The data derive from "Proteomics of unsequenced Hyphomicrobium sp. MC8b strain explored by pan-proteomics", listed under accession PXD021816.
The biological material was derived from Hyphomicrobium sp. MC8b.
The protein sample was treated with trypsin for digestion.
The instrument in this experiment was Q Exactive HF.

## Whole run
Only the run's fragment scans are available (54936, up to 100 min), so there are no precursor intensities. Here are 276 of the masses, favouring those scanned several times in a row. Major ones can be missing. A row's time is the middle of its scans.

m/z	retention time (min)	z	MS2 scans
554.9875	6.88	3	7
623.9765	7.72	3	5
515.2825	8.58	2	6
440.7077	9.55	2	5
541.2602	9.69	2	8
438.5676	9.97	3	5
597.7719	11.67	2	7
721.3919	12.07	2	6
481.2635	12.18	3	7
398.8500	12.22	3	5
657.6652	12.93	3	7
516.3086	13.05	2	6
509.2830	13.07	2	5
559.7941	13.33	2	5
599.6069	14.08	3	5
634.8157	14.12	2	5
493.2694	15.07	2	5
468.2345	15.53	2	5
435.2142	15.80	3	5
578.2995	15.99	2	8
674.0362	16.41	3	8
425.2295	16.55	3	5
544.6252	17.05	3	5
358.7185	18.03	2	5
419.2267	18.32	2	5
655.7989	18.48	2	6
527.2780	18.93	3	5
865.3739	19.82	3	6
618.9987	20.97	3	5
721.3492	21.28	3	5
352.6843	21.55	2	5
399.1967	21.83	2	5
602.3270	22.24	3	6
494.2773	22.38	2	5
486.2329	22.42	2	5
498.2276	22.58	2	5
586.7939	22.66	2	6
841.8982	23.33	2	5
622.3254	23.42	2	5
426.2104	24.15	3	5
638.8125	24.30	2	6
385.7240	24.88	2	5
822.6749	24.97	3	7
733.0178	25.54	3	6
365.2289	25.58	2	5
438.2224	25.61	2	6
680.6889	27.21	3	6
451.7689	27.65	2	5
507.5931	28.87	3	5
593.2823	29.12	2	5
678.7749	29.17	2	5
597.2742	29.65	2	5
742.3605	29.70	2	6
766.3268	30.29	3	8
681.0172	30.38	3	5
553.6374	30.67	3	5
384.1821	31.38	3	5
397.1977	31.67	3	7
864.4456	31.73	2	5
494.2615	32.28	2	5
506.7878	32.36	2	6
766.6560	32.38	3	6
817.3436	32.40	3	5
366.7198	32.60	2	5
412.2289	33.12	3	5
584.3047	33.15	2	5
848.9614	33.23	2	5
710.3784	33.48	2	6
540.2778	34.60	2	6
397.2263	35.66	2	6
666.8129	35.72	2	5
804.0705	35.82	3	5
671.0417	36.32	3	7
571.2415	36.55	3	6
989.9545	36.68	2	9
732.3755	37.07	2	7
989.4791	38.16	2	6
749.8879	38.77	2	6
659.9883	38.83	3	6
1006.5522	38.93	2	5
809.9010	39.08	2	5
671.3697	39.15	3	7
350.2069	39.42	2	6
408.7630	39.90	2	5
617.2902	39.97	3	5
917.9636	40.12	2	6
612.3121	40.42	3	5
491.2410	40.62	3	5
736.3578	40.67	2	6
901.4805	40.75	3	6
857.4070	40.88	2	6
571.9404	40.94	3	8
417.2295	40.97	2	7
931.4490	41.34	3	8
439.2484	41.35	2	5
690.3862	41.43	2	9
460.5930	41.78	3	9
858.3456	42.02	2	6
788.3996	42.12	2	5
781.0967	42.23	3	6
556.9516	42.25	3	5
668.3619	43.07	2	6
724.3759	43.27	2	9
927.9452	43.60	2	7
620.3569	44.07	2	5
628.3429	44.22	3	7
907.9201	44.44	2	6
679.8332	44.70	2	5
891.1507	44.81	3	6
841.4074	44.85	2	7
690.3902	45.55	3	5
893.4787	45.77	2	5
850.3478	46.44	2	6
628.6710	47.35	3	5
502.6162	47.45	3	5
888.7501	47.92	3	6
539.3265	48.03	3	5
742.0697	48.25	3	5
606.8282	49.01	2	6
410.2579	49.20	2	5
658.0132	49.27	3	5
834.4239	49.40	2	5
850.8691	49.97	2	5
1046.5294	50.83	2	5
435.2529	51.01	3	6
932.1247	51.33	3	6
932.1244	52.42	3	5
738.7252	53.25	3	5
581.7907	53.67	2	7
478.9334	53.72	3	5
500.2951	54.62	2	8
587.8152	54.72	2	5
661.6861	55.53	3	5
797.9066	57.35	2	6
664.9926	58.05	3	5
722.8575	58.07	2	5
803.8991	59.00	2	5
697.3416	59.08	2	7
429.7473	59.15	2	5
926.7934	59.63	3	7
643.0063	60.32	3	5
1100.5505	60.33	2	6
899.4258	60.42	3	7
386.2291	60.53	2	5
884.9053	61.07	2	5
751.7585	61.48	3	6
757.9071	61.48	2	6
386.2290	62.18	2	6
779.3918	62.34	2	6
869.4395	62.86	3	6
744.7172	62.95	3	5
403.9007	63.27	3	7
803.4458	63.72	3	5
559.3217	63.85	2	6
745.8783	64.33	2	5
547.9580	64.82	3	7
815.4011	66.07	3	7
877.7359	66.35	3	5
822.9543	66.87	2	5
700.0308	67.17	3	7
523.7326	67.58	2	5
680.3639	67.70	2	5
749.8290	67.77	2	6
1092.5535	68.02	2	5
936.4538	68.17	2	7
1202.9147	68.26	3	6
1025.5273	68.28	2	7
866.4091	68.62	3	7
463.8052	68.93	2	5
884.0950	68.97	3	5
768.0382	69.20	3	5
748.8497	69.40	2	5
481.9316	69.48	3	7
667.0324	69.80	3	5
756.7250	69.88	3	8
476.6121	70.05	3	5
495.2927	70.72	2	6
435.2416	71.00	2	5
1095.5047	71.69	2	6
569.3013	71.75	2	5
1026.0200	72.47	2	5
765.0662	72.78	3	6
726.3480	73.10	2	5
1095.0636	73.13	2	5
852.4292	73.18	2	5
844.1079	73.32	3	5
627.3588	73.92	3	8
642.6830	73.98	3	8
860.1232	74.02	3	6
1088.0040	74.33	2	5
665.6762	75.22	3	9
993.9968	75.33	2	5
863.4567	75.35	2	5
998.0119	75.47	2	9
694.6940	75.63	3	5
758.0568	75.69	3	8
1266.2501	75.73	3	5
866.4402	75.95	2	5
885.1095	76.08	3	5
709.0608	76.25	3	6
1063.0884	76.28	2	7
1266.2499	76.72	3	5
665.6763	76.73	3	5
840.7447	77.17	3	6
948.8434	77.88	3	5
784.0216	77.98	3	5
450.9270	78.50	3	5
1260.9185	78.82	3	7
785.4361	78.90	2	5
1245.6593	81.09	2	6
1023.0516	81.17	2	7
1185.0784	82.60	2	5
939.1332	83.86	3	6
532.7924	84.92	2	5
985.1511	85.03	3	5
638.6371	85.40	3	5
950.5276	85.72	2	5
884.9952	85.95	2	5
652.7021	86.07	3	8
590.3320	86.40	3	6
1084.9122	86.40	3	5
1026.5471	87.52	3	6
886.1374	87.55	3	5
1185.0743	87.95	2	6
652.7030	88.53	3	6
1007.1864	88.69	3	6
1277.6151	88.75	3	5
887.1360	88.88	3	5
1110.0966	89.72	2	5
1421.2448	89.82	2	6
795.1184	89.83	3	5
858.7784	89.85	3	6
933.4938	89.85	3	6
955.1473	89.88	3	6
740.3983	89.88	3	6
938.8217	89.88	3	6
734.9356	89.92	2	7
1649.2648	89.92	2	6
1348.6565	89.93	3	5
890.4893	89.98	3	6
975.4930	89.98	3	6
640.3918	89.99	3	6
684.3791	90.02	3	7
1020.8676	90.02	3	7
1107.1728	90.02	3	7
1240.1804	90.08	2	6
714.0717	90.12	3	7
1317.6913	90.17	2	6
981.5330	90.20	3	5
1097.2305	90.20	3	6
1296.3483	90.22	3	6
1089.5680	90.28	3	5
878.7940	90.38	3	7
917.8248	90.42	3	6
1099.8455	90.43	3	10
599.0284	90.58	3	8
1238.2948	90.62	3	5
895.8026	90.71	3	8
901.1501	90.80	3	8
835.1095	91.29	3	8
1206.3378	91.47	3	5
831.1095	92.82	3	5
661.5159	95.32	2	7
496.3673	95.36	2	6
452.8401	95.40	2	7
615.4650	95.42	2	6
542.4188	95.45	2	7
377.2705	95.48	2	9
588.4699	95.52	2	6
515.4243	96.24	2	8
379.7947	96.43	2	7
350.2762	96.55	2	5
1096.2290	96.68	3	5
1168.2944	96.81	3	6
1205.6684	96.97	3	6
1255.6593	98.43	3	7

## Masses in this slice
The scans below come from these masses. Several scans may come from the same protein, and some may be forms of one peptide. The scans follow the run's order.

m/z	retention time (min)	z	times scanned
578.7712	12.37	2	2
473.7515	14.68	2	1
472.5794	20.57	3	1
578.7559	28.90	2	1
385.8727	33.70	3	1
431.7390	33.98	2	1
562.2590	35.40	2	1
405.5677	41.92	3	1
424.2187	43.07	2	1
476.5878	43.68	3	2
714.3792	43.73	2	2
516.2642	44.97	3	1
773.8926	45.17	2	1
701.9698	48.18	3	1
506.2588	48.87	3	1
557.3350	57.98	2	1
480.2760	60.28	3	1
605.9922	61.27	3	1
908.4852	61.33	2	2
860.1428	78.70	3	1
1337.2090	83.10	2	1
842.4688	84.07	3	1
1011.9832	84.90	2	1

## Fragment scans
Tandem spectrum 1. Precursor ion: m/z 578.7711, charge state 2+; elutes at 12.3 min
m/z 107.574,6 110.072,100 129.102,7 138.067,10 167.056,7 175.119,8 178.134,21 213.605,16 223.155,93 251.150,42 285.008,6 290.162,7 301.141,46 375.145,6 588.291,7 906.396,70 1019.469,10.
Leading candidate: HITGC(cam)PVC(cam)GR 90%
Peak annotations:
m/z 107.574,6 [n/a] 110.072,100 [Imm-H] 129.102,7 [n/a] 138.067,10 [n/a] 167.056,7 [n/a] 175.119,8 [y1] 178.134,21 [n/a] 213.605,16 [n/a] 223.155,93 [a2] 251.150,42 [b2] 285.008,6 [n/a] 290.162,7 [n/a] 301.141,46 [n/a] 375.145,6 [y3-17] 588.291,7 [y5] 906.396,70 [y8] 1019.469,10 [y9].

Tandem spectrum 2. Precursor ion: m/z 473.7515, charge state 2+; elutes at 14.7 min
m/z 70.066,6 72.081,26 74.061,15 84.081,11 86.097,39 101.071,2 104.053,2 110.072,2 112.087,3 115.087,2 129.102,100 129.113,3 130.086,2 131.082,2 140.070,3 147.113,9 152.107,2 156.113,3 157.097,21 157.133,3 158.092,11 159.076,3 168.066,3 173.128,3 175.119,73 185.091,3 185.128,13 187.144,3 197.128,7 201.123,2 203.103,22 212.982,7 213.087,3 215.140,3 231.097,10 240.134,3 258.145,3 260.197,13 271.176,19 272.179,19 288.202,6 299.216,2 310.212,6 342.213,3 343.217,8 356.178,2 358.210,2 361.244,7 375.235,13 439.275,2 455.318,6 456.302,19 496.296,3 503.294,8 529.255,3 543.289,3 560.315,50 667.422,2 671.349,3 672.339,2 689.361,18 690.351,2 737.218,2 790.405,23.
Leading candidate: GVTEGQSIR 99%
Peak annotations:
m/z 70.066,6 [n/a] 72.081,26 [Imm-V] 74.061,15 [Imm-T] 84.081,11 [n/a] 86.097,39 [Imm-L/I] 101.071,2 [Imm-Q] 104.053,2 [n/a] 110.072,2 [n/a] 112.087,3 [Imm-R-17] 115.087,2 [n/a] 129.102,100 [a2] 129.113,3 [Imm-R] 130.086,2 [n/a] 131.082,2 [n/a] 140.070,3 [n/a] 147.113,9 [n/a] 152.107,2 [n/a] 156.113,3 [n/a] 157.097,21 [b2] 157.133,3 [n/a] 158.092,11 [y1-17] 159.076,3 [n/a] 168.066,3 [n/a] 173.128,3 [int VT-28] 175.119,73 [y1] 185.091,3 [n/a] 185.128,13 [n/a] 187.144,3 [n/a] 197.128,7 [n/a] 201.123,2 [int VT] 203.103,22 [int TE-28] 212.982,7 [n/a] 213.087,3 [int TE-18] 215.140,3 [n/a] 231.097,10 [int TE] 240.134,3 [b3-18] 258.145,3 [b3] 260.197,13 [n/a] 271.176,19 [y2-17] 272.179,19 [n/a] 288.202,6 [y2] 299.216,2 [n/a] 310.212,6 [n/a] 342.213,3 [n/a] 343.217,8 [n/a] 356.178,2 [n/a] 358.210,2 [y3-17] 361.244,7 [n/a] 375.235,13 [y3] 439.275,2 [n/a] 455.318,6 [n/a] 456.302,19 [n/a] 496.296,3 [n/a] 503.294,8 [y4] 529.255,3 [n/a] 543.289,3 [y5-17] 560.315,50 [y5] 667.422,2 [n/a] 671.349,3 [y6-18] 672.339,2 [n/a] 689.361,18 [y6] 690.351,2 [n/a] 737.218,2 [n/a] 790.405,23 [y7].

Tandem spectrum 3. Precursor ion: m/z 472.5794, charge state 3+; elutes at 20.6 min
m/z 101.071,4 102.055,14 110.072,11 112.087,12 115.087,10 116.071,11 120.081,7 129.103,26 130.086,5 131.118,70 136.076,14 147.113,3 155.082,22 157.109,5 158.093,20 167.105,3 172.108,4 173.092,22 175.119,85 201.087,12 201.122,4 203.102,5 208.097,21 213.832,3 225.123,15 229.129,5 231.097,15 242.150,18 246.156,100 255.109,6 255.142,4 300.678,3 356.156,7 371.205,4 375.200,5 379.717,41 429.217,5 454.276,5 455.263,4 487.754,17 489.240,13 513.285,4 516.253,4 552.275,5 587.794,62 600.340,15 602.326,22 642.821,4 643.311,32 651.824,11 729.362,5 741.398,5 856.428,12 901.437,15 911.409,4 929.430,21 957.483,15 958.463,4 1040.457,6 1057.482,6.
Leading candidate: LQAETDRLNEAR 99%
Peak annotations:
m/z 101.071,4 [Imm-Q] 102.055,14 [Imm-E] 110.072,11 [n/a] 112.087,12 [Imm-R-17] 115.087,10 [n/a] 116.071,11 [n/a] 120.081,7 [n/a] 129.103,26 [n/a] 130.086,5 [n/a] 131.118,70 [n/a] 136.076,14 [n/a] 147.113,3 [n/a] 155.082,22 [n/a] 157.109,5 [y1-18] 158.093,20 [y1-17] 167.105,3 [n/a] 172.108,4 [n/a] 173.092,22 [int AE-28] 175.119,85 [y1] 201.087,12 [int AE] 201.122,4 [n/a] 203.102,5 [int ET-28] 208.097,21 [n/a] 213.832,3 [n/a] 225.123,15 [b2-17] 229.129,5 [y2-17] 231.097,15 [int ET] 242.150,18 [b2] 246.156,100 [y2] 255.109,6 [n/a] 255.142,4 [n/a] 300.678,3 [n/a] 356.156,7 [n/a] 371.205,4 [y6-17^2+] 375.200,5 [y3] 379.717,41 [y6^2+] 429.217,5 [n/a] 454.276,5 [n/a] 455.263,4 [n/a] 487.754,17 [y8^2+] 489.240,13 [y4] 513.285,4 [n/a] 516.253,4 [n/a] 552.275,5 [y9^2+] 587.794,62 [y10^2+] 600.340,15 [n/a] 602.326,22 [y5] 642.821,4 [y11-18^2+] 643.311,32 [y11-17^2+] 651.824,11 [y11^2+] 729.362,5 [n/a] 741.398,5 [y6-17] 856.428,12 [y7-17] 901.437,15 [n/a] 911.409,4 [n/a] 929.430,21 [n/a] 957.483,15 [y8-17] 958.463,4 [n/a] 1040.457,6 [n/a] 1057.482,6 [n/a].

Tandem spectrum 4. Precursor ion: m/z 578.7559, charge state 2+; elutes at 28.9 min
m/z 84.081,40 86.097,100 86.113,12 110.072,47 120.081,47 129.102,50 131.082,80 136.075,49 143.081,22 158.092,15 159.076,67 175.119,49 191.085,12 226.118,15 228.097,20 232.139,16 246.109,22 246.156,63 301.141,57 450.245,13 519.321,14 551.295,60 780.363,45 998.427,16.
Leading candidate: SASMNDTFAGR 99%
Peak annotations:
m/z 84.081,40 [n/a] 86.097,100 [n/a] 86.113,12 [n/a] 110.072,47 [n/a] 120.081,47 [Imm-F] 129.102,50 [n/a] 131.082,80 [a2] 136.075,49 [n/a] 143.081,22 [n/a] 158.092,15 [y1-17] 159.076,67 [b2] 175.119,49 [y1] 191.085,12 [n/a] 226.118,15 [n/a] 228.097,20 [b3-18] 232.139,16 [y2] 246.109,22 [b3] 246.156,63 [n/a] 301.141,57 [n/a] 450.245,13 [y4] 519.321,14 [n/a] 551.295,60 [y5] 780.363,45 [y7] 998.427,16 [y9].

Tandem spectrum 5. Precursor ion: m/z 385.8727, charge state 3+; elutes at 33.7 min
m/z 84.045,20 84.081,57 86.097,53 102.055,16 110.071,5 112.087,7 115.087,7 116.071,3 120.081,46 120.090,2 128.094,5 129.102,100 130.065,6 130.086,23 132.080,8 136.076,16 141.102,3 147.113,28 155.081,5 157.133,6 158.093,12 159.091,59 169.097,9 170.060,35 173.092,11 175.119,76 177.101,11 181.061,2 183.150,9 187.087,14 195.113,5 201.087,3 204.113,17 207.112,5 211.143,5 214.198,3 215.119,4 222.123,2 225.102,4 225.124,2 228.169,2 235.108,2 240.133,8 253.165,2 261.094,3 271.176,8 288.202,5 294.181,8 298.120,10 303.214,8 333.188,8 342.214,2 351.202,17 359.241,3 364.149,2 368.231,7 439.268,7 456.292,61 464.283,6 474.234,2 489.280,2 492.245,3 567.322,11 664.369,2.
Leading candidate: AEKYAELGFK 99%
Peak annotations:
m/z 84.045,20 [Imm-E-18] 84.081,57 [Imm-K-17] 86.097,53 [Imm-L/I] 102.055,16 [Imm-E] 110.071,5 [n/a] 112.087,7 [n/a] 115.087,7 [n/a] 116.071,3 [n/a] 120.081,46 [Imm-F] 120.090,2 [n/a] 128.094,5 [n/a] 129.102,100 [y1-18] 130.065,6 [n/a] 130.086,23 [y1-17] 132.080,8 [n/a] 136.076,16 [Imm-Y] 141.102,3 [n/a] 147.113,28 [y1] 155.081,5 [n/a] 157.133,6 [n/a] 158.093,12 [n/a] 159.091,59 [n/a] 169.097,9 [n/a] 170.060,35 [n/a] 173.092,11 [a2] 175.119,76 [n/a] 177.101,11 [n/a] 181.061,2 [n/a] 183.150,9 [n/a] 187.087,14 [n/a] 195.113,5 [n/a] 201.087,3 [b2] 204.113,17 [n/a] 207.112,5 [n/a] 211.143,5 [n/a] 214.198,3 [n/a] 215.119,4 [n/a] 222.123,2 [n/a] 225.102,4 [n/a] 225.124,2 [n/a] 228.169,2 [n/a] 235.108,2 [n/a] 240.133,8 [n/a] 253.165,2 [n/a] 261.094,3 [n/a] 271.176,8 [n/a] 288.202,5 [n/a] 294.181,8 [y2] 298.120,10 [n/a] 303.214,8 [n/a] 333.188,8 [n/a] 342.214,2 [n/a] 351.202,17 [y3] 359.241,3 [n/a] 364.149,2 [int YAE] 368.231,7 [n/a] 439.268,7 [n/a] 456.292,61 [n/a] 464.283,6 [y4] 474.234,2 [b4-18] 489.280,2 [n/a] 492.245,3 [b4] 567.322,11 [n/a] 664.369,2 [y6].

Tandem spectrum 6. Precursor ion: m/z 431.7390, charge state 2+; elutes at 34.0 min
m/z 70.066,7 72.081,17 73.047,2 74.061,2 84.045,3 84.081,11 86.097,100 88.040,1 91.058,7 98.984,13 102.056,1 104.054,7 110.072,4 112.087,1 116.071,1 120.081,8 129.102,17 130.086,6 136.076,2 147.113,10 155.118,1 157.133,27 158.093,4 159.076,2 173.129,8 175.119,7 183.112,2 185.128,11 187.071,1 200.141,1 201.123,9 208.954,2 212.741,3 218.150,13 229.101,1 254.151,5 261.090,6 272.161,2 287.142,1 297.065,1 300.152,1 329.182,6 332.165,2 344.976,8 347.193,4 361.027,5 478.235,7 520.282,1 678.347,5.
Leading candidate: LASLMEAK 99%
Peak annotations:
m/z 70.066,7 [n/a] 72.081,17 [n/a] 73.047,2 [n/a] 74.061,2 [n/a] 84.045,3 [Imm-E-18] 84.081,11 [Imm-K-17] 86.097,100 [Imm-L/I] 88.040,1 [n/a] 91.058,7 [n/a] 98.984,13 [n/a] 102.056,1 [Imm-E] 104.054,7 [Imm-M] 110.072,4 [n/a] 112.087,1 [n/a] 116.071,1 [n/a] 120.081,8 [n/a] 129.102,17 [y1-18] 130.086,6 [y1-17] 136.076,2 [n/a] 147.113,10 [y1] 155.118,1 [n/a] 157.133,27 [a2] 158.093,4 [n/a] 159.076,2 [int AS] 173.129,8 [n/a] 175.119,7 [n/a] 183.112,2 [n/a] 185.128,11 [b2] 187.071,1 [n/a] 200.141,1 [y2-18] 201.123,9 [y2-17] 208.954,2 [n/a] 212.741,3 [n/a] 218.150,13 [y2] 229.101,1 [n/a] 254.151,5 [b3-18] 261.090,6 [int ME] 272.161,2 [b3] 287.142,1 [n/a] 297.065,1 [n/a] 300.152,1 [n/a] 329.182,6 [y3-18] 332.165,2 [int SLM] 344.976,8 [n/a] 347.193,4 [y3] 361.027,5 [n/a] 478.235,7 [y4] 520.282,1 [n/a] 678.347,5 [y6].

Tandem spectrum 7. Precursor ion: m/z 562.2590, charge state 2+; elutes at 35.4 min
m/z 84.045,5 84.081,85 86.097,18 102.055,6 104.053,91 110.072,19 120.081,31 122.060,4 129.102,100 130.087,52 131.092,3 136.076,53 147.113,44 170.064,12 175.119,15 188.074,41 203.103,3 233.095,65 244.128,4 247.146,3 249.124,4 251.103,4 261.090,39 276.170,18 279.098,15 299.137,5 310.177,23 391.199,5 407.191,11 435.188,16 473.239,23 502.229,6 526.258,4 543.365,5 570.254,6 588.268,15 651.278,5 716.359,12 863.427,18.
Leading candidate: MEFKDYYK 99%
Peak annotations:
m/z 84.045,5 [Imm-E-18] 84.081,85 [Imm-K-17] 86.097,18 [n/a] 102.055,6 [Imm-E] 104.053,91 [Imm-M] 110.072,19 [n/a] 120.081,31 [Imm-F] 122.060,4 [n/a] 129.102,100 [y1-18] 130.087,52 [y1-17] 131.092,3 [y1-17 M+1] 136.076,53 [Imm-Y] 147.113,44 [y1] 170.064,12 [n/a] 175.119,15 [n/a] 188.074,41 [n/a] 203.103,3 [n/a] 233.095,65 [a2] 244.128,4 [int KD] 247.146,3 [n/a] 249.124,4 [n/a] 251.103,4 [int DY-28] 261.090,39 [b2] 276.170,18 [int FK] 279.098,15 [int DY] 299.137,5 [n/a] 310.177,23 [y2] 391.199,5 [int FKD] 407.191,11 [int KDY] 435.188,16 [n/a] 473.239,23 [y3] 502.229,6 [n/a] 526.258,4 [n/a] 543.365,5 [n/a] 570.254,6 [y4-18] 588.268,15 [y4] 651.278,5 [b5] 716.359,12 [y5] 863.427,18 [y6].

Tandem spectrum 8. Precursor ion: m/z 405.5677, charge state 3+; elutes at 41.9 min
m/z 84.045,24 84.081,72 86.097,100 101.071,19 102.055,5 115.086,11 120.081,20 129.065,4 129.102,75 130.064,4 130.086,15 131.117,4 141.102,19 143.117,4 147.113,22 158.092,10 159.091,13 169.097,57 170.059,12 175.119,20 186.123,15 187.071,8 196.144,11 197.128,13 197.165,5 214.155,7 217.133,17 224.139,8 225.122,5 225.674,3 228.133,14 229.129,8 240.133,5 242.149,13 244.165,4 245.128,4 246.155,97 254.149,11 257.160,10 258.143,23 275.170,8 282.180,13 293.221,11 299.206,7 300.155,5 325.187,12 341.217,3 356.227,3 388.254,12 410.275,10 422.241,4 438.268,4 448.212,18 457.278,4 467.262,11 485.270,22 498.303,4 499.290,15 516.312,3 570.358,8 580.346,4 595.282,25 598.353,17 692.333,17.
Leading candidate: IKPAIPFSDAR 90%
Peak annotations:
m/z 84.045,24 [n/a] 84.081,72 [Imm-K-17] 86.097,100 [Imm-L/I] 101.071,19 [n/a] 102.055,5 [n/a] 115.086,11 [n/a] 120.081,20 [Imm-F] 129.065,4 [n/a] 129.102,75 [n/a] 130.064,4 [n/a] 130.086,15 [n/a] 131.117,4 [n/a] 141.102,19 [n/a] 143.117,4 [n/a] 147.113,22 [n/a] 158.092,10 [y1-17] 159.091,13 [n/a] 169.097,57 [n/a] 170.059,12 [n/a] 175.119,20 [y1] 186.123,15 [n/a] 187.071,8 [n/a] 196.144,11 [n/a] 197.128,13 [b4-17^2+] 197.165,5 [n/a] 214.155,7 [n/a] 217.133,17 [n/a] 224.139,8 [n/a] 225.122,5 [n/a] 225.674,3 [n/a] 228.133,14 [n/a] 229.129,8 [y2-17] 240.133,5 [n/a] 242.149,13 [n/a] 244.165,4 [n/a] 245.128,4 [n/a] 246.155,97 [y2] 254.149,11 [n/a] 257.160,10 [n/a] 258.143,23 [n/a] 275.170,8 [n/a] 282.180,13 [int PAI] 293.221,11 [n/a] 299.206,7 [n/a] 300.155,5 [n/a] 325.187,12 [n/a] 341.217,3 [n/a] 356.227,3 [n/a] 388.254,12 [n/a] 410.275,10 [b4] 422.241,4 [n/a] 438.268,4 [n/a] 448.212,18 [y4] 457.278,4 [n/a] 467.262,11 [n/a] 485.270,22 [b9^2+] 498.303,4 [n/a] 499.290,15 [n/a] 516.312,3 [n/a] 570.358,8 [n/a] 580.346,4 [n/a] 595.282,25 [y5] 598.353,17 [n/a] 692.333,17 [y6].
Probable second peptide in the scan: KGIGELVQLQK (3+), giving y1 = 147.113, b2 = 186.123, y2 = 275.170, b3 = 299.206, b4 = 356.227, y3 = 388.254, y4 = 516.312, b6 = 598.353

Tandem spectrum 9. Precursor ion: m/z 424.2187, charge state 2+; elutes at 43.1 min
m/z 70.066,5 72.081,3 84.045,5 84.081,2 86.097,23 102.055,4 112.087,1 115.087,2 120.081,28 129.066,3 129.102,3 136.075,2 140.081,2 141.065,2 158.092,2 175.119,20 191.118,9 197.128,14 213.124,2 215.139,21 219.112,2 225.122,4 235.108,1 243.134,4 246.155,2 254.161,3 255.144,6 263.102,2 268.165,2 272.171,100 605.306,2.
Leading candidate: ELAFDPR 35%
Peak annotations:
m/z 70.066,5 [Imm-P] 72.081,3 [n/a] 84.045,5 [Imm-E-18] 84.081,2 [n/a] 86.097,23 [Imm-L/I] 102.055,4 [a1] 112.087,1 [Imm-R-17] 115.087,2 [n/a] 120.081,28 [Imm-F] 129.066,3 [n/a] 129.102,3 [n/a] 136.075,2 [n/a] 140.081,2 [n/a] 141.065,2 [n/a] 158.092,2 [y1-17] 175.119,20 [y1] 191.118,9 [int AF-28] 197.128,14 [n/a] 213.124,2 [n/a] 215.139,21 [a2] 219.112,2 [int AF] 225.122,4 [b2-18] 235.108,1 [int FD-28] 243.134,4 [b2] 246.155,2 [n/a] 254.161,3 [y2-18] 255.144,6 [y2-17] 263.102,2 [int FD] 268.165,2 [n/a] 272.171,100 [y2] 605.306,2 [y5].

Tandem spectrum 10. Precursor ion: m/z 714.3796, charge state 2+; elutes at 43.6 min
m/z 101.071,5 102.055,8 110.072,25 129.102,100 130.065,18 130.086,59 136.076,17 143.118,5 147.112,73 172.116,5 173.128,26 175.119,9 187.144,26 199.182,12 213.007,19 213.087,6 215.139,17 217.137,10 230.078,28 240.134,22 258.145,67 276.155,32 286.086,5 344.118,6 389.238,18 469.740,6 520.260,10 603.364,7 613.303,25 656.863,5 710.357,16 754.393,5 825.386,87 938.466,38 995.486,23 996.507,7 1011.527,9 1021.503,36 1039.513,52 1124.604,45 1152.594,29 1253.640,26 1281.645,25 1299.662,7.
Leading candidate: DNNLRPDITLEK 99%
Peak annotations:
m/z 101.071,5 [n/a] 102.055,8 [Imm-E] 110.072,25 [n/a] 129.102,100 [y1-18] 130.065,18 [n/a] 130.086,59 [y1-17] 136.076,17 [n/a] 143.118,5 [n/a] 147.112,73 [y1] 172.116,5 [n/a] 173.128,26 [n/a] 175.119,9 [n/a] 187.144,26 [int IT-28] 199.182,12 [n/a] 213.007,19 [n/a] 213.087,6 [int PD] 215.139,17 [int IT] 217.137,10 [n/a] 230.078,28 [b2] 240.134,22 [n/a] 258.145,67 [y2-18] 276.155,32 [y2] 286.086,5 [n/a] 344.118,6 [b3] 389.238,18 [y3] 469.740,6 [b8^2+] 520.260,10 [b9^2+] 603.364,7 [y5] 613.303,25 [b5] 656.863,5 [y11^2+] 710.357,16 [b6] 754.393,5 [n/a] 825.386,87 [b7] 938.466,38 [b8] 995.486,23 [n/a] 996.507,7 [n/a] 1011.527,9 [n/a] 1021.503,36 [b9-18] 1039.513,52 [b9] 1124.604,45 [a10] 1152.594,29 [b10] 1253.640,26 [a11] 1281.645,25 [b11] 1299.662,7 [n/a].

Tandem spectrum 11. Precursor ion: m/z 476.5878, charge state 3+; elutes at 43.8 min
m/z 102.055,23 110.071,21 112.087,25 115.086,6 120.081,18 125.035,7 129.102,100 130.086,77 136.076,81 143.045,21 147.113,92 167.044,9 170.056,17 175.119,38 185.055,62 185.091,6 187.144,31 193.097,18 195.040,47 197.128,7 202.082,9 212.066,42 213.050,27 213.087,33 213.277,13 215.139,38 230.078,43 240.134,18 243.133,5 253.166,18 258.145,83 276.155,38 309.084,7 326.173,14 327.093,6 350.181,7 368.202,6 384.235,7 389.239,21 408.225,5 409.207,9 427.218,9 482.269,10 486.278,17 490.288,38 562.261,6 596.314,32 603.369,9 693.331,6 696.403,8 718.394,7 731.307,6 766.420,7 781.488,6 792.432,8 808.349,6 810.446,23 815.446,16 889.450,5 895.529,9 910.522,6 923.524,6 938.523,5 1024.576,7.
Same neutral mass as scan 10, at another charge and at about the same time. Recurring here: that scan's b2, y1, y2, y3 and y5.
Leading candidate: DNNLRPDITLEK 99%
Peak annotations:
m/z 102.055,23 [Imm-E] 110.071,21 [n/a] 112.087,25 [Imm-R-17] 115.086,6 [n/a] 120.081,18 [n/a] 125.035,7 [n/a] 129.102,100 [y1-18] 130.086,77 [y1-17] 136.076,81 [n/a] 143.045,21 [n/a] 147.113,92 [y1] 167.044,9 [n/a] 170.056,17 [n/a] 175.119,38 [n/a] 185.055,62 [n/a] 185.091,6 [n/a] 187.144,31 [n/a] 193.097,18 [n/a] 195.040,47 [n/a] 197.128,7 [n/a] 202.082,9 [a2] 212.066,42 [b2-18] 213.050,27 [b2-17] 213.087,33 [n/a] 213.277,13 [n/a] 215.139,38 [n/a] 230.078,43 [b2] 240.134,18 [n/a] 243.133,5 [n/a] 253.166,18 [n/a] 258.145,83 [y2-18] 276.155,38 [y2] 309.084,7 [n/a] 326.173,14 [n/a] 327.093,6 [b3-17] 350.181,7 [n/a] 368.202,6 [n/a] 384.235,7 [int NLR] 389.239,21 [y3] 408.225,5 [y7^2+] 409.207,9 [n/a] 427.218,9 [int PDIT] 482.269,10 [int LRPD] 486.278,17 [y8^2+] 490.288,38 [y4] 562.261,6 [n/a] 596.314,32 [n/a] 603.369,9 [y5] 693.331,6 [b6-17] 696.403,8 [n/a] 718.394,7 [y6] 731.307,6 [n/a] 766.420,7 [n/a] 781.488,6 [n/a] 792.432,8 [n/a] 808.349,6 [b7-17] 810.446,23 [n/a] 815.446,16 [y7] 889.450,5 [n/a] 895.529,9 [n/a] 910.522,6 [n/a] 923.524,6 [n/a] 938.523,5 [n/a] 1024.576,7 [n/a].

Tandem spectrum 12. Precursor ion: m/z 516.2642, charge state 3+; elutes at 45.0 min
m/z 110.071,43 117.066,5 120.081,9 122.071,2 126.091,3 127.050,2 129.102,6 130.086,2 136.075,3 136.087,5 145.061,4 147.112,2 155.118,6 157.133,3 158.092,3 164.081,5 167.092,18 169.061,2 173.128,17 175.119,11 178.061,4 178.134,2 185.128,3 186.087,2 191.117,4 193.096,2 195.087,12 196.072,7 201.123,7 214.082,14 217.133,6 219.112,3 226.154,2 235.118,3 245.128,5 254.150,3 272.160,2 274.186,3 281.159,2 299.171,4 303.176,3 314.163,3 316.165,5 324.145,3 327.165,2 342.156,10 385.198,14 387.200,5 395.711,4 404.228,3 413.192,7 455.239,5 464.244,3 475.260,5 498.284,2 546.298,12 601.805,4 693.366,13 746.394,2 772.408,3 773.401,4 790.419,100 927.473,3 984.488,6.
Leading candidate: GSSLAFGHPFAATGAR 99%
Peak annotations:
m/z 110.071,43 [Imm-H] 117.066,5 [a2] 120.081,9 [Imm-F] 122.071,2 [n/a] 126.091,3 [n/a] 127.050,2 [b2-18] 129.102,6 [n/a] 130.086,2 [n/a] 136.075,3 [n/a] 136.087,5 [n/a] 145.061,4 [b2] 147.112,2 [n/a] 155.118,6 [n/a] 157.133,3 [int LA-28] 158.092,3 [y1-17] 164.081,5 [n/a] 167.092,18 [int GH-28] 169.061,2 [n/a] 173.128,17 [int SL-28] 175.119,11 [y1] 178.061,4 [n/a] 178.134,2 [n/a] 185.128,3 [int LA] 186.087,2 [n/a] 191.117,4 [int AF-28] 193.096,2 [n/a] 195.087,12 [int GH] 196.072,7 [n/a] 201.123,7 [int SL] 214.082,14 [b3-18] 217.133,6 [int PF-28] 219.112,3 [int AF] 226.154,2 [n/a] 235.118,3 [int HP] 245.128,5 [int PF] 254.150,3 [int SLA-18] 272.160,2 [int SLA] 274.186,3 [n/a] 281.159,2 [n/a] 299.171,4 [n/a] 303.176,3 [y3] 314.163,3 [n/a] 316.165,5 [int PFA] 324.145,3 [n/a] 327.165,2 [b4-18] 342.156,10 [int FGH] 385.198,14 [n/a] 387.200,5 [y4-17] 395.711,4 [y8^2+] 404.228,3 [y4] 413.192,7 [int AFGH] 455.239,5 [y9-18^2+] 464.244,3 [y9^2+] 475.260,5 [y5] 498.284,2 [n/a] 546.298,12 [y6] 601.805,4 [y12^2+] 693.366,13 [y7] 746.394,2 [n/a] 772.408,3 [y8-18] 773.401,4 [y8-17] 790.419,100 [y8] 927.473,3 [y9] 984.488,6 [y10].

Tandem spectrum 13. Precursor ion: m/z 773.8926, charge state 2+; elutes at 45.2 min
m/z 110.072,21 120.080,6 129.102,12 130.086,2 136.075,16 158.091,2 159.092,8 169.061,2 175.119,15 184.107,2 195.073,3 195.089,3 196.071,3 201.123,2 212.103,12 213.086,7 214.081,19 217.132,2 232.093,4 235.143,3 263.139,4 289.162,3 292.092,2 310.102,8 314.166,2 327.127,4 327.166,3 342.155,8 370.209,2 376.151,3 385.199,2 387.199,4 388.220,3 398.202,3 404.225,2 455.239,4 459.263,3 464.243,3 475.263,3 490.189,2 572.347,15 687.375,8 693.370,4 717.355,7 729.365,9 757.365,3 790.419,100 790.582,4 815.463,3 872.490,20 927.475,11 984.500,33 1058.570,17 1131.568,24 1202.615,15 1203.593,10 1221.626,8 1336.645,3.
The same neutral mass as scan 12, at another charge and at about the same time. Recurring here: that scan's y1, y4, y5, y7, y8, y9, y9^2+ and y10.
Leading candidate: GSSLAFGHPFAATGAR 99%
Peak annotations:
m/z 110.072,21 [Imm-H] 120.080,6 [Imm-F] 129.102,12 [n/a] 130.086,2 [n/a] 136.075,16 [n/a] 158.091,2 [y1-17] 159.092,8 [n/a] 169.061,2 [n/a] 175.119,15 [y1] 184.107,2 [n/a] 195.073,3 [n/a] 195.089,3 [int GH] 196.071,3 [n/a] 201.123,2 [int SL] 212.103,12 [n/a] 213.086,7 [n/a] 214.081,19 [b3-18] 217.132,2 [n/a] 232.093,4 [b3] 235.143,3 [n/a] 263.139,4 [n/a] 289.162,3 [n/a] 292.092,2 [n/a] 310.102,8 [n/a] 314.166,2 [n/a] 327.127,4 [n/a] 327.166,3 [b4-18] 342.155,8 [int FGH] 370.209,2 [n/a] 376.151,3 [n/a] 385.199,2 [n/a] 387.199,4 [y4-17] 388.220,3 [n/a] 398.202,3 [b5-18] 404.225,2 [y4] 455.239,4 [y9-18^2+] 459.263,3 [n/a] 464.243,3 [y9^2+] 475.263,3 [y5] 490.189,2 [n/a] 572.347,15 [n/a] 687.375,8 [n/a] 693.370,4 [y7] 717.355,7 [n/a] 729.365,9 [a8] 757.365,3 [b8] 790.419,100 [y8] 790.582,4 [n/a] 815.463,3 [n/a] 872.490,20 [n/a] 927.475,11 [y9] 984.500,33 [y10] 1058.570,17 [n/a] 1131.568,24 [y11] 1202.615,15 [y12] 1203.593,10 [n/a] 1221.626,8 [n/a] 1336.645,3 [n/a].

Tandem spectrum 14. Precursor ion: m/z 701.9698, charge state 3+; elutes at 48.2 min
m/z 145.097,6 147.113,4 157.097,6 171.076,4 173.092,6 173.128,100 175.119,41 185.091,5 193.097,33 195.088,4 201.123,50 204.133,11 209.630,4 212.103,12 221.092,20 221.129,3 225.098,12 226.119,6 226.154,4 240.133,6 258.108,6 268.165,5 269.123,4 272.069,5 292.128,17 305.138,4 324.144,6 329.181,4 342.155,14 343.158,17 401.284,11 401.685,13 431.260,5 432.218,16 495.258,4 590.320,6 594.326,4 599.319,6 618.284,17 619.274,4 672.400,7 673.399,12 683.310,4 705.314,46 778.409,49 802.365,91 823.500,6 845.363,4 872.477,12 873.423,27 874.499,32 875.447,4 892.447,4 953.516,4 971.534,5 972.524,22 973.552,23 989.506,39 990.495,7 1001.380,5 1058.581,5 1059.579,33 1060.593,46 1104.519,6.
Leading candidate: GYAATSDGYDMVAPSGEGAER 90%
Peak annotations:
m/z 145.097,6 [n/a] 147.113,4 [n/a] 157.097,6 [n/a] 171.076,4 [n/a] 173.092,6 [n/a] 173.128,100 [n/a] 175.119,41 [y1] 185.091,5 [n/a] 193.097,33 [a2] 195.088,4 [n/a] 201.123,50 [n/a] 204.133,11 [n/a] 209.630,4 [n/a] 212.103,12 [n/a] 221.092,20 [b2] 221.129,3 [n/a] 225.098,12 [n/a] 226.119,6 [n/a] 226.154,4 [n/a] 240.133,6 [n/a] 258.108,6 [int EGA] 268.165,5 [int VAP] 269.123,4 [n/a] 272.069,5 [n/a] 292.128,17 [b3] 305.138,4 [n/a] 324.144,6 [n/a] 329.181,4 [n/a] 342.155,14 [n/a] 343.158,17 [n/a] 401.284,11 [n/a] 401.685,13 [y8^2+] 431.260,5 [n/a] 432.218,16 [y4] 495.258,4 [n/a] 590.320,6 [n/a] 594.326,4 [n/a] 599.319,6 [n/a] 618.284,17 [y6] 619.274,4 [n/a] 672.400,7 [n/a] 673.399,12 [n/a] 683.310,4 [n/a] 705.314,46 [y7] 778.409,49 [n/a] 802.365,91 [y8] 823.500,6 [n/a] 845.363,4 [n/a] 872.477,12 [n/a] 873.423,27 [n/a] 874.499,32 [n/a] 875.447,4 [n/a] 892.447,4 [n/a] 953.516,4 [n/a] 971.534,5 [n/a] 972.524,22 [n/a] 973.552,23 [n/a] 989.506,39 [n/a] 990.495,7 [n/a] 1001.380,5 [b10] 1058.581,5 [n/a] 1059.579,33 [n/a] 1060.593,46 [n/a] 1104.519,6 [n/a].

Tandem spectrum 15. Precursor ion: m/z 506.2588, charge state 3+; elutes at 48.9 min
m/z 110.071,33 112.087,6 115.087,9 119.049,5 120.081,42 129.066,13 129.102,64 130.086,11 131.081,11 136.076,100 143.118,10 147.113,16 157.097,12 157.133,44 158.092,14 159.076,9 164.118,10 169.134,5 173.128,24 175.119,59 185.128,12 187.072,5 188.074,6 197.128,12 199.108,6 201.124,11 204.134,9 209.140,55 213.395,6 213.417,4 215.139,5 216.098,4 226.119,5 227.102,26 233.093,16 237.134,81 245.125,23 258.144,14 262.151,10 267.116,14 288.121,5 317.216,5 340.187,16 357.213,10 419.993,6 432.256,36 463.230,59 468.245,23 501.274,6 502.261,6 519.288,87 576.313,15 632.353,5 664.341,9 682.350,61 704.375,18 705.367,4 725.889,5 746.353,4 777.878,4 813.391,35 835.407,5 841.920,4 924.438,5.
Leading candidate: unassigned

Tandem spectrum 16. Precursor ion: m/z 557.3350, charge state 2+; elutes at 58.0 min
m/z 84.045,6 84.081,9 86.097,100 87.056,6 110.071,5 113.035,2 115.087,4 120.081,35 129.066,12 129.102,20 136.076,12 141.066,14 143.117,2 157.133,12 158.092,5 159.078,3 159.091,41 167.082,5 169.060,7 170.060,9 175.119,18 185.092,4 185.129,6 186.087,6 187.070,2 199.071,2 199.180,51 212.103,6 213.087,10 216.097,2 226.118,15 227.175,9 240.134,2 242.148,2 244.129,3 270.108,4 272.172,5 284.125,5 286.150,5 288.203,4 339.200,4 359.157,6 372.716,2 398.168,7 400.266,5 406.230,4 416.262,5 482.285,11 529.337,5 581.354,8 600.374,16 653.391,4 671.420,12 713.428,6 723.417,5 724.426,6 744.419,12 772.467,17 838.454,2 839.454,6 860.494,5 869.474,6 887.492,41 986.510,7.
Leading candidate: LVETAALIQR 90%
Peak annotations:
m/z 84.045,6 [Imm-E-18] 84.081,9 [n/a] 86.097,100 [Imm-L/I] 87.056,6 [n/a] 110.071,5 [n/a] 113.035,2 [n/a] 115.087,4 [n/a] 120.081,35 [n/a] 129.066,12 [n/a] 129.102,20 [n/a] 136.076,12 [n/a] 141.066,14 [n/a] 143.117,2 [n/a] 157.133,12 [n/a] 158.092,5 [y1-17] 159.078,3 [n/a] 159.091,41 [n/a] 167.082,5 [n/a] 169.060,7 [n/a] 170.060,9 [n/a] 175.119,18 [y1] 185.092,4 [n/a] 185.129,6 [n/a] 186.087,6 [n/a] 187.070,2 [n/a] 199.071,2 [n/a] 199.180,51 [n/a] 212.103,6 [n/a] 213.087,10 [n/a] 216.097,2 [n/a] 226.118,15 [int TAA-18] 227.175,9 [n/a] 240.134,2 [n/a] 242.148,2 [n/a] 244.129,3 [int TAA] 270.108,4 [n/a] 272.172,5 [n/a] 284.125,5 [n/a] 286.150,5 [y2-17] 288.203,4 [n/a] 339.200,4 [n/a] 359.157,6 [n/a] 372.716,2 [n/a] 398.168,7 [n/a] 400.266,5 [n/a] 406.230,4 [n/a] 416.262,5 [y3] 482.285,11 [n/a] 529.337,5 [n/a] 581.354,8 [n/a] 600.374,16 [n/a] 653.391,4 [n/a] 671.420,12 [y6] 713.428,6 [n/a] 723.417,5 [n/a] 724.426,6 [n/a] 744.419,12 [n/a] 772.467,17 [y7] 838.454,2 [n/a] 839.454,6 [n/a] 860.494,5 [n/a] 869.474,6 [n/a] 887.492,41 [n/a] 986.510,7 [n/a].

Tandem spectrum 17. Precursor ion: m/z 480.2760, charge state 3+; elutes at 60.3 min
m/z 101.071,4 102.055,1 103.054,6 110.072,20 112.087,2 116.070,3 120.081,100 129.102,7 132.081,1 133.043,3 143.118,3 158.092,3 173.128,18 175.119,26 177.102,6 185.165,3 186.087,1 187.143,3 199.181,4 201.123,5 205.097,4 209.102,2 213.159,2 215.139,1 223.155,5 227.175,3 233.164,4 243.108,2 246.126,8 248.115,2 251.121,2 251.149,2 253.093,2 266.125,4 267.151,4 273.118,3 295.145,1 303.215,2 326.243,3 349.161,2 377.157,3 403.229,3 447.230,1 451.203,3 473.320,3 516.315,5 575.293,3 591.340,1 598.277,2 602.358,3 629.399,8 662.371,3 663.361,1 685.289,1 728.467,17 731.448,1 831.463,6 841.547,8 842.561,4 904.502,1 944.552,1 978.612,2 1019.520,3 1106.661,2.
Leading candidate: FGQGAHIVLLIDR 99%
Peak annotations:
m/z 101.071,4 [Imm-Q] 102.055,1 [n/a] 103.054,6 [n/a] 110.072,20 [Imm-H] 112.087,2 [Imm-R-17] 116.070,3 [n/a] 120.081,100 [Imm-F] 129.102,7 [n/a] 132.081,1 [n/a] 133.043,3 [n/a] 143.118,3 [n/a] 158.092,3 [y1-17] 173.128,18 [n/a] 175.119,26 [y1] 177.102,6 [a2] 185.165,3 [int IV-28] 186.087,1 [int GQ] 187.143,3 [n/a] 199.181,4 [int LL-28] 201.123,5 [n/a] 205.097,4 [b2] 209.102,2 [int AH] 213.159,2 [int IV] 215.139,1 [n/a] 223.155,5 [int HI-28] 227.175,3 [int LL] 233.164,4 [n/a] 243.108,2 [int GQG] 246.126,8 [n/a] 248.115,2 [n/a] 251.121,2 [n/a] 251.149,2 [int HI] 253.093,2 [n/a] 266.125,4 [int GAH] 267.151,4 [n/a] 273.118,3 [y2-17] 295.145,1 [n/a] 303.215,2 [n/a] 326.243,3 [int IVL] 349.161,2 [n/a] 377.157,3 [n/a] 403.229,3 [y3] 447.230,1 [n/a] 451.203,3 [n/a] 473.320,3 [n/a] 516.315,5 [y4] 575.293,3 [n/a] 591.340,1 [n/a] 598.277,2 [b6] 602.358,3 [n/a] 629.399,8 [y5] 662.371,3 [n/a] 663.361,1 [n/a] 685.289,1 [n/a] 728.467,17 [y6] 731.448,1 [n/a] 831.463,6 [n/a] 841.547,8 [y7] 842.561,4 [n/a] 904.502,1 [n/a] 944.552,1 [n/a] 978.612,2 [y8] 1019.520,3 [n/a] 1106.661,2 [y10].

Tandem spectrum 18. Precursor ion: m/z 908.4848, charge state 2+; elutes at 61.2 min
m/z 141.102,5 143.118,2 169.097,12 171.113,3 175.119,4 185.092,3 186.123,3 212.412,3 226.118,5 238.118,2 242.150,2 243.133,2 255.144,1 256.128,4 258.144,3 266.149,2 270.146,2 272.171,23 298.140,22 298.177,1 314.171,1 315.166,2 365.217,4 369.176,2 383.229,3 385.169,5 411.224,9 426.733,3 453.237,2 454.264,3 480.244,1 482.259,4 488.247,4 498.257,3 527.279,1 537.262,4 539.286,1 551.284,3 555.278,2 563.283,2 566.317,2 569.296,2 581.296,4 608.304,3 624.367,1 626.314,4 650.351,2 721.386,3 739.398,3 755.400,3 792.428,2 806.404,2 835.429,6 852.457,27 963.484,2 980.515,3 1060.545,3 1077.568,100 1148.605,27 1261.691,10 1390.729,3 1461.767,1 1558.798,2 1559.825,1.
Leading candidate: GLSPAELAPQPPSVAEPR 99%
Peak annotations:
m/z 141.102,5 [int PA-28] 143.118,2 [a2] 169.097,12 [int PA] 171.113,3 [b2] 175.119,4 [y1] 185.092,3 [int SP] 186.123,3 [n/a] 212.412,3 [n/a] 226.118,5 [int PQ] 238.118,2 [int SPA-18] 242.150,2 [n/a] 243.133,2 [int EL] 255.144,1 [y2-17] 256.128,4 [int SPA] 258.144,3 [b3] 266.149,2 [n/a] 270.146,2 [n/a] 272.171,23 [y2] 298.140,22 [int PAE] 298.177,1 [int LSP] 314.171,1 [int AEL] 315.166,2 [n/a] 365.217,4 [n/a] 369.176,2 [n/a] 383.229,3 [n/a] 385.169,5 [int SPAE] 411.224,9 [int PAEL] 426.733,3 [n/a] 453.237,2 [n/a] 454.264,3 [n/a] 480.244,1 [n/a] 482.259,4 [int PAELA] 488.247,4 [n/a] 498.257,3 [n/a] 527.279,1 [a6] 537.262,4 [b6-18] 539.286,1 [y10^2+] 551.284,3 [n/a] 555.278,2 [b6] 563.283,2 [n/a] 566.317,2 [n/a] 569.296,2 [n/a] 581.296,4 [int PPSVAE] 608.304,3 [n/a] 624.367,1 [n/a] 626.314,4 [n/a] 650.351,2 [b7-18] 721.386,3 [b8-18] 739.398,3 [b8] 755.400,3 [y7] 792.428,2 [n/a] 806.404,2 [n/a] 835.429,6 [y8-17] 852.457,27 [y8] 963.484,2 [y9-17] 980.515,3 [y9] 1060.545,3 [y10-17] 1077.568,100 [y10] 1148.605,27 [y11] 1261.691,10 [y12] 1390.729,3 [y13] 1461.767,1 [y14] 1558.798,2 [n/a] 1559.825,1 [n/a].

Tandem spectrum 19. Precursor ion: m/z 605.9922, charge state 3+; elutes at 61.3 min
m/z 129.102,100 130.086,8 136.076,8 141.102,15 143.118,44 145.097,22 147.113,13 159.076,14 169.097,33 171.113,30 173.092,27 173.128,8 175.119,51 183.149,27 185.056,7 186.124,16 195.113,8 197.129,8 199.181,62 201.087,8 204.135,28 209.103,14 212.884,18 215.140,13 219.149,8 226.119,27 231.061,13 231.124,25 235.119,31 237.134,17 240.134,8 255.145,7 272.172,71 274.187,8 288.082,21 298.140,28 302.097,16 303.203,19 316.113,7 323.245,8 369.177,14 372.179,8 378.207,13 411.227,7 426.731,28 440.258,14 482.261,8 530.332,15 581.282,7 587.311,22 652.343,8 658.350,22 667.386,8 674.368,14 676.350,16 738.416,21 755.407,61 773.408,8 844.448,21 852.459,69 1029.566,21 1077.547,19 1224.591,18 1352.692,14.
The same neutral mass as scan 18, in a different charge state and at about the same time. Recurring here: scan 18's b2, y1, y2, y7 and y8.
Leading candidate: GLSPAELAPQPPSVAEPR 90%
Peak annotations:
m/z 129.102,100 [n/a] 130.086,8 [n/a] 136.076,8 [n/a] 141.102,15 [n/a] 143.118,44 [a2] 145.097,22 [n/a] 147.113,13 [n/a] 159.076,14 [n/a] 169.097,33 [n/a] 171.113,30 [b2] 173.092,27 [n/a] 173.128,8 [n/a] 175.119,51 [y1] 183.149,27 [n/a] 185.056,7 [n/a] 186.124,16 [n/a] 195.113,8 [n/a] 197.129,8 [n/a] 199.181,62 [n/a] 201.087,8 [n/a] 204.135,28 [n/a] 209.103,14 [n/a] 212.884,18 [n/a] 215.140,13 [n/a] 219.149,8 [n/a] 226.119,27 [n/a] 231.061,13 [n/a] 231.124,25 [n/a] 235.119,31 [n/a] 237.134,17 [n/a] 240.134,8 [b3-18] 255.145,7 [y2-17] 272.172,71 [y2] 274.187,8 [n/a] 288.082,21 [n/a] 298.140,28 [int PAE] 302.097,16 [n/a] 303.203,19 [n/a] 316.113,7 [n/a] 323.245,8 [n/a] 369.177,14 [n/a] 372.179,8 [n/a] 378.207,13 [y7^2+] 411.227,7 [n/a] 426.731,28 [y8^2+] 440.258,14 [n/a] 482.261,8 [int PAELA] 530.332,15 [n/a] 581.282,7 [n/a] 587.311,22 [n/a] 652.343,8 [n/a] 658.350,22 [y6] 667.386,8 [n/a] 674.368,14 [n/a] 676.350,16 [n/a] 738.416,21 [n/a] 755.407,61 [y7] 773.408,8 [n/a] 844.448,21 [n/a] 852.459,69 [y8] 1029.566,21 [n/a] 1077.547,19 [n/a] 1224.591,18 [n/a] 1352.692,14 [n/a].

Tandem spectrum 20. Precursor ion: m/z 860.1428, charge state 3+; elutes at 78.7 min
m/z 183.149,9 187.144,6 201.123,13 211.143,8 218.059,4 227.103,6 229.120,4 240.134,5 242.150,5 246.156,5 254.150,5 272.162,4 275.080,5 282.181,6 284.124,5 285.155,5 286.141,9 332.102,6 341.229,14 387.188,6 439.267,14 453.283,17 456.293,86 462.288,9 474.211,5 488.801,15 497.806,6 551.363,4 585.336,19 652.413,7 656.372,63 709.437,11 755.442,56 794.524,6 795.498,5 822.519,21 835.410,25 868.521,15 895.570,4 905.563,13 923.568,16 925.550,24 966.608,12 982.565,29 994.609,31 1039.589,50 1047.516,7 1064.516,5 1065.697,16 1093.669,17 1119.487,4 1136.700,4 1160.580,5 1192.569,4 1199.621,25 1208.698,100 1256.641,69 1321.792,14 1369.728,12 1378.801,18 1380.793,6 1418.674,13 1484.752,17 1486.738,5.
Leading candidate: ALRPLSGLTAIDIGC(cam)GGGLVAEPLAR selected as M+1 99%
Peak annotations:
m/z 183.149,9 [int PL-28] 187.144,6 [n/a] 201.123,13 [int LS] 211.143,8 [int PL] 218.059,4 [int GC(cam)] 227.103,6 [int EP] 229.120,4 [int ID] 240.134,5 [n/a] 242.150,5 [n/a] 246.156,5 [y2] 254.150,5 [int GLT-18] 272.162,4 [int GLT] 275.080,5 [int GC(cam)G] 282.181,6 [int PLA] 284.124,5 [n/a] 285.155,5 [int GGGL] 286.141,9 [int DIG] 332.102,6 [int GC(cam)GG] 341.229,14 [b3] 387.188,6 [n/a] 439.267,14 [y4-17] 453.283,17 [n/a] 456.293,86 [y4] 462.288,9 [n/a] 474.211,5 [n/a] 488.801,15 [n/a] 497.806,6 [n/a] 551.363,4 [b5] 585.336,19 [y5] 652.413,7 [n/a] 656.372,63 [y6] 709.437,11 [n/a] 755.442,56 [y7] 794.524,6 [n/a] 795.498,5 [n/a] 822.519,21 [n/a] 835.410,25 [n/a] 868.521,15 [y8] 895.570,4 [n/a] 905.563,13 [n/a] 923.568,16 [n/a] 925.550,24 [y9] 966.608,12 [n/a] 982.565,29 [y10] 994.609,31 [n/a] 1039.589,50 [y11] 1047.516,7 [n/a] 1064.516,5 [n/a] 1065.697,16 [n/a] 1093.669,17 [b11] 1119.487,4 [n/a] 1136.700,4 [n/a] 1160.580,5 [n/a] 1192.569,4 [n/a] 1199.621,25 [y12] 1208.698,100 [b12] 1256.641,69 [y13] 1321.792,14 [b13] 1369.728,12 [y14] 1378.801,18 [b14] 1380.793,6 [n/a] 1418.674,13 [n/a] 1484.752,17 [y15] 1486.738,5 [n/a].

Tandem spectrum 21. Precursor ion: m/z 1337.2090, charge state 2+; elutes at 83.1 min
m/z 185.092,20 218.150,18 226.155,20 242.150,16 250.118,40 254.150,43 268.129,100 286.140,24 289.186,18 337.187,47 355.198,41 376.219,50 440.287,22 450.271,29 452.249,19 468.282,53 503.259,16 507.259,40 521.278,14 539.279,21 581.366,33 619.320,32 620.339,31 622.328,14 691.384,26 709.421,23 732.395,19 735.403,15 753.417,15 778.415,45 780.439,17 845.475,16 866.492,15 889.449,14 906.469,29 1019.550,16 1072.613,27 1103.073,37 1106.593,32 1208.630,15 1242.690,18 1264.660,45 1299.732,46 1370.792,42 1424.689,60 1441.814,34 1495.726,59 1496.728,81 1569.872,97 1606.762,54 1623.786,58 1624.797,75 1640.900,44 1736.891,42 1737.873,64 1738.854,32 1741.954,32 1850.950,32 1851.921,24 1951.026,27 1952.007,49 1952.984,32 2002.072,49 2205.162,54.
Leading candidate: LAPSTPGVTLIQAC(cam)GTSLQSALMSAAK 90%
Peak annotations:
m/z 185.092,20 [n/a] 218.150,18 [y2] 226.155,20 [n/a] 242.150,16 [n/a] 250.118,40 [n/a] 254.150,43 [int PGV] 268.129,100 [int PST-18] 286.140,24 [int PST] 289.186,18 [y3] 337.187,47 [n/a] 355.198,41 [int TPGV] 376.219,50 [y4] 440.287,22 [n/a] 450.271,29 [n/a] 452.249,19 [b5-18] 468.282,53 [int PGVTL] 503.259,16 [n/a] 507.259,40 [y5] 521.278,14 [n/a] 539.279,21 [int PSTPGV] 581.366,33 [int PGVTLI] 619.320,32 [n/a] 620.339,31 [y6] 622.328,14 [n/a] 691.384,26 [y7] 709.421,23 [n/a] 732.395,19 [n/a] 735.403,15 [n/a] 753.417,15 [n/a] 778.415,45 [y8] 780.439,17 [n/a] 845.475,16 [n/a] 866.492,15 [n/a] 889.449,14 [y9-17] 906.469,29 [y9] 1019.550,16 [y10] 1072.613,27 [n/a] 1103.073,37 [n/a] 1106.593,32 [y11] 1208.630,15 [n/a] 1242.690,18 [n/a] 1264.660,45 [y13] 1299.732,46 [n/a] 1370.792,42 [n/a] 1424.689,60 [y14] 1441.814,34 [n/a] 1495.726,59 [y15] 1496.728,81 [y15 M+1] 1569.872,97 [n/a] 1606.762,54 [y16-17] 1623.786,58 [y16] 1624.797,75 [y16 M+1] 1640.900,44 [n/a] 1736.891,42 [y17] 1737.873,64 [n/a] 1738.854,32 [n/a] 1741.954,32 [n/a] 1850.950,32 [n/a] 1851.921,24 [n/a] 1951.026,27 [y19] 1952.007,49 [n/a] 1952.984,32 [n/a] 2002.072,49 [n/a] 2205.162,54 [n/a].

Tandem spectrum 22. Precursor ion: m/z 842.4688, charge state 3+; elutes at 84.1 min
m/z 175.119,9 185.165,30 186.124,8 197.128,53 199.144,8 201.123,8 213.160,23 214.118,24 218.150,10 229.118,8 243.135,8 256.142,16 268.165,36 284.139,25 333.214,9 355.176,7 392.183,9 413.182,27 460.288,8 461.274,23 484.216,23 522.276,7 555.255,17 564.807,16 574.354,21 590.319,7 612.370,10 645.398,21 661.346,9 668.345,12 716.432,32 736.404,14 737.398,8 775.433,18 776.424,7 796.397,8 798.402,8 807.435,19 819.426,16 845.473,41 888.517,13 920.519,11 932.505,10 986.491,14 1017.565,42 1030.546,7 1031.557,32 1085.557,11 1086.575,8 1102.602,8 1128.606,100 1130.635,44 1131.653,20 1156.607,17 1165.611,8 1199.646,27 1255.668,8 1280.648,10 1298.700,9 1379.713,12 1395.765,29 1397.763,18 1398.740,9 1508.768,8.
Leading candidate: no reliable match

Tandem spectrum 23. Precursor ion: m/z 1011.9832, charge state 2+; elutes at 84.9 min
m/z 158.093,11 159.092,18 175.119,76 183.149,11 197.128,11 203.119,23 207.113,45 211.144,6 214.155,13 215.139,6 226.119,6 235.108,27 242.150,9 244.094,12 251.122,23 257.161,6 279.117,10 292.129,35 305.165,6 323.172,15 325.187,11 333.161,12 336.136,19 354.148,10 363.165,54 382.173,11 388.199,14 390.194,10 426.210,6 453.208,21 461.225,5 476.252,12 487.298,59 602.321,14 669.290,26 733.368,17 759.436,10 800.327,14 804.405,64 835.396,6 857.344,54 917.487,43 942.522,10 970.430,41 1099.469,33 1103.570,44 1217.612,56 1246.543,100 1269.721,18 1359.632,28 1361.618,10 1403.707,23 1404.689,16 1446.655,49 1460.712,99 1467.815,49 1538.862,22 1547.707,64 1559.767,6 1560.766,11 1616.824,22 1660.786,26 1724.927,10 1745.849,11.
Leading candidate: FMGAGVGWNWIAMDQAIR 99%
Peak annotations:
m/z 158.093,11 [y1-17] 159.092,18 [Imm-W] 175.119,76 [y1] 183.149,11 [n/a] 197.128,11 [n/a] 203.119,23 [n/a] 207.113,45 [n/a] 211.144,6 [n/a] 214.155,13 [n/a] 215.139,6 [n/a] 226.119,6 [n/a] 235.108,27 [n/a] 242.150,9 [n/a] 244.094,12 [n/a] 251.122,23 [a2] 257.161,6 [n/a] 279.117,10 [b2] 292.129,35 [n/a] 305.165,6 [n/a] 323.172,15 [n/a] 325.187,11 [n/a] 333.161,12 [n/a] 336.136,19 [b3] 354.148,10 [n/a] 363.165,54 [n/a] 382.173,11 [n/a] 388.199,14 [n/a] 390.194,10 [n/a] 426.210,6 [n/a] 453.208,21 [n/a] 461.225,5 [n/a] 476.252,12 [n/a] 487.298,59 [y4] 602.321,14 [y5] 669.290,26 [n/a] 733.368,17 [y6] 759.436,10 [n/a] 800.327,14 [n/a] 804.405,64 [y7] 835.396,6 [n/a] 857.344,54 [n/a] 917.487,43 [y8] 942.522,10 [n/a] 970.430,41 [n/a] 1099.469,33 [n/a] 1103.570,44 [y9] 1217.612,56 [y10] 1246.543,100 [n/a] 1269.721,18 [n/a] 1359.632,28 [n/a] 1361.618,10 [n/a] 1403.707,23 [y11] 1404.689,16 [n/a] 1446.655,49 [n/a] 1460.712,99 [y12] 1467.815,49 [n/a] 1538.862,22 [n/a] 1547.707,64 [n/a] 1559.767,6 [y13] 1560.766,11 [n/a] 1616.824,22 [n/a] 1660.786,26 [n/a] 1724.927,10 [n/a] 1745.849,11 [n/a].
Probable second peptide in the scan: AYQITSIFELGMSEYDR (2+), giving b2 = 235.108, b3 = 363.165, y3 = 453.208, b4 = 476.252, y5 = 669.290, y6 = 800.327, y7 = 857.344, y8 = 970.430, y9 = 1099.469, y10 = 1246.543, y11 = 1359.632, y12 = 1446.655, y13 = 1547.707, y14 = 1660.786

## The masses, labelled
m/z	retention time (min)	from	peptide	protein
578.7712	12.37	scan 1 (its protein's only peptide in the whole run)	HITGC(cam)PVC(cam)GR	Uncharacterized protein (N0B7N0) (rests on one peptide)
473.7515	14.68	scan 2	GVTEGQSIR	Curved DNA-binding protein (A0A1I7NQ40)
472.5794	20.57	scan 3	LQAETDRLNEAR	Septal ring factor EnvC, activator of murein hydrolases AmiA and AmiB (A0A1I7NUE8)
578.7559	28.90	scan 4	SASMNDTFAGR	MxaC protein (A0A1I7NHE6)
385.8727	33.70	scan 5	AEKYAELGFK	3-oxoacyl-[acyl-carrier-protein] synthase 1 (A0A1I7NTR8)
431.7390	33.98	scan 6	LASLMEAK	Septal ring factor EnvC, activator of murein hydrolases AmiA and AmiB (A0A1I7NUE8)
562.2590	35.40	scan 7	MEFKDYYK	Curved DNA-binding protein (A0A1I7NQ40)
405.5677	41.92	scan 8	IKPAIPFSDAR	Septal ring factor EnvC, activator of murein hydrolases AmiA and AmiB (A0A1I7NUE8)
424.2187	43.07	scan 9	ELAFDPR (only a guess)	Curved DNA-binding protein (A0A1I7NQ40), if the peptide is right
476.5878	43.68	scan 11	DNNLRPDITLEK	Acetyl-CoA C-acetyltransferase (A0A1I7NWQ4)
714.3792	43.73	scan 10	DNNLRPDITLEK	Acetyl-CoA C-acetyltransferase (A0A1I7NWQ4)
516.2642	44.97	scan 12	GSSLAFGHPFAATGAR	Acetyl-CoA C-acetyltransferase (A0A1I7NWQ4)
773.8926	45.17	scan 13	GSSLAFGHPFAATGAR	Acetyl-CoA C-acetyltransferase (A0A1I7NWQ4)
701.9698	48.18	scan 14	GYAATSDGYDMVAPSGEGAER	a variant or close relative of 3-oxoacyl-[acyl-carrier-protein] synthase 1 (A0A1I7NTR8)
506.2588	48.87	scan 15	unlabelled	-
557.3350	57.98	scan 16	LVETAALIQR	Septal ring factor EnvC, activator of murein hydrolases AmiA and AmiB (A0A1I7NUE8)
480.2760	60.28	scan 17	FGQGAHIVLLIDR	MxaC protein (A0A1I7NHE6)
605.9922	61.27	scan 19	GLSPAELAPQPPSVAEPR	Acetyl-CoA C-acetyltransferase (A0A1I7NWQ4)
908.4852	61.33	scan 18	GLSPAELAPQPPSVAEPR	Acetyl-CoA C-acetyltransferase (A0A1I7NWQ4)
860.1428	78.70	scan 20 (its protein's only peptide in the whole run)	ALRPLSGLTAIDIGC(cam)GGGLVAEPLAR selected as M+1	ubiG (rests on one peptide)
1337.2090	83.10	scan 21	LAPSTPGVTLIQAC(cam)GTSLQSALMSAAK	Acetyl-CoA C-acetyltransferase (A0A1I7NWQ4)
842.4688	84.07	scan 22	unlabelled	-
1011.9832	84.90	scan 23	FMGAGVGWNWIAMDQAIR	3-oxoacyl-[acyl-carrier-protein] synthase 1 (A0A1I7NTR8)

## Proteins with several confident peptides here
- Scans 2 and 7: 2 peptides of Curved DNA-binding protein (SAMN04488557_2717, A0A1I7NQ40, Hyphomicrobium facile). These scans cover residues 1-8 and 176-184 of its 312 residues. Scan 9 may belong here too.
- Scans 3, 6, 8 and 16: 4 peptides of Septal ring factor EnvC, activator of murein hydrolases AmiA and AmiB (SAMN04488557_3627, A0A1I7NUE8, Hyphomicrobium facile). These scans cover residues 64-73, 176-187, 190-197 and 362-372 of its 509 residues.
- Scans 4 and 17: 2 peptides of MxaC protein (SAMN04488557_2200, A0A1I7NHE6, Hyphomicrobium facile). These scans cover residues 76-99 of its 333 residues.
- Scans 5, 14 and 23: 3 peptides of 3-oxoacyl-[acyl-carrier-protein] synthase 1 (SAMN04488557_3439, A0A1I7NTR8, Hyphomicrobium facile) or of its close relatives.
- Scans 10, 11, 12, 13, 18, 19 and 21: 4 peptides of Acetyl-CoA C-acetyltransferase (SAMN04488557_4120, A0A1I7NWQ4, Hyphomicrobium facile). These scans cover residues 79-105, 155-172, 228-239 and 375-390 of its 434 residues.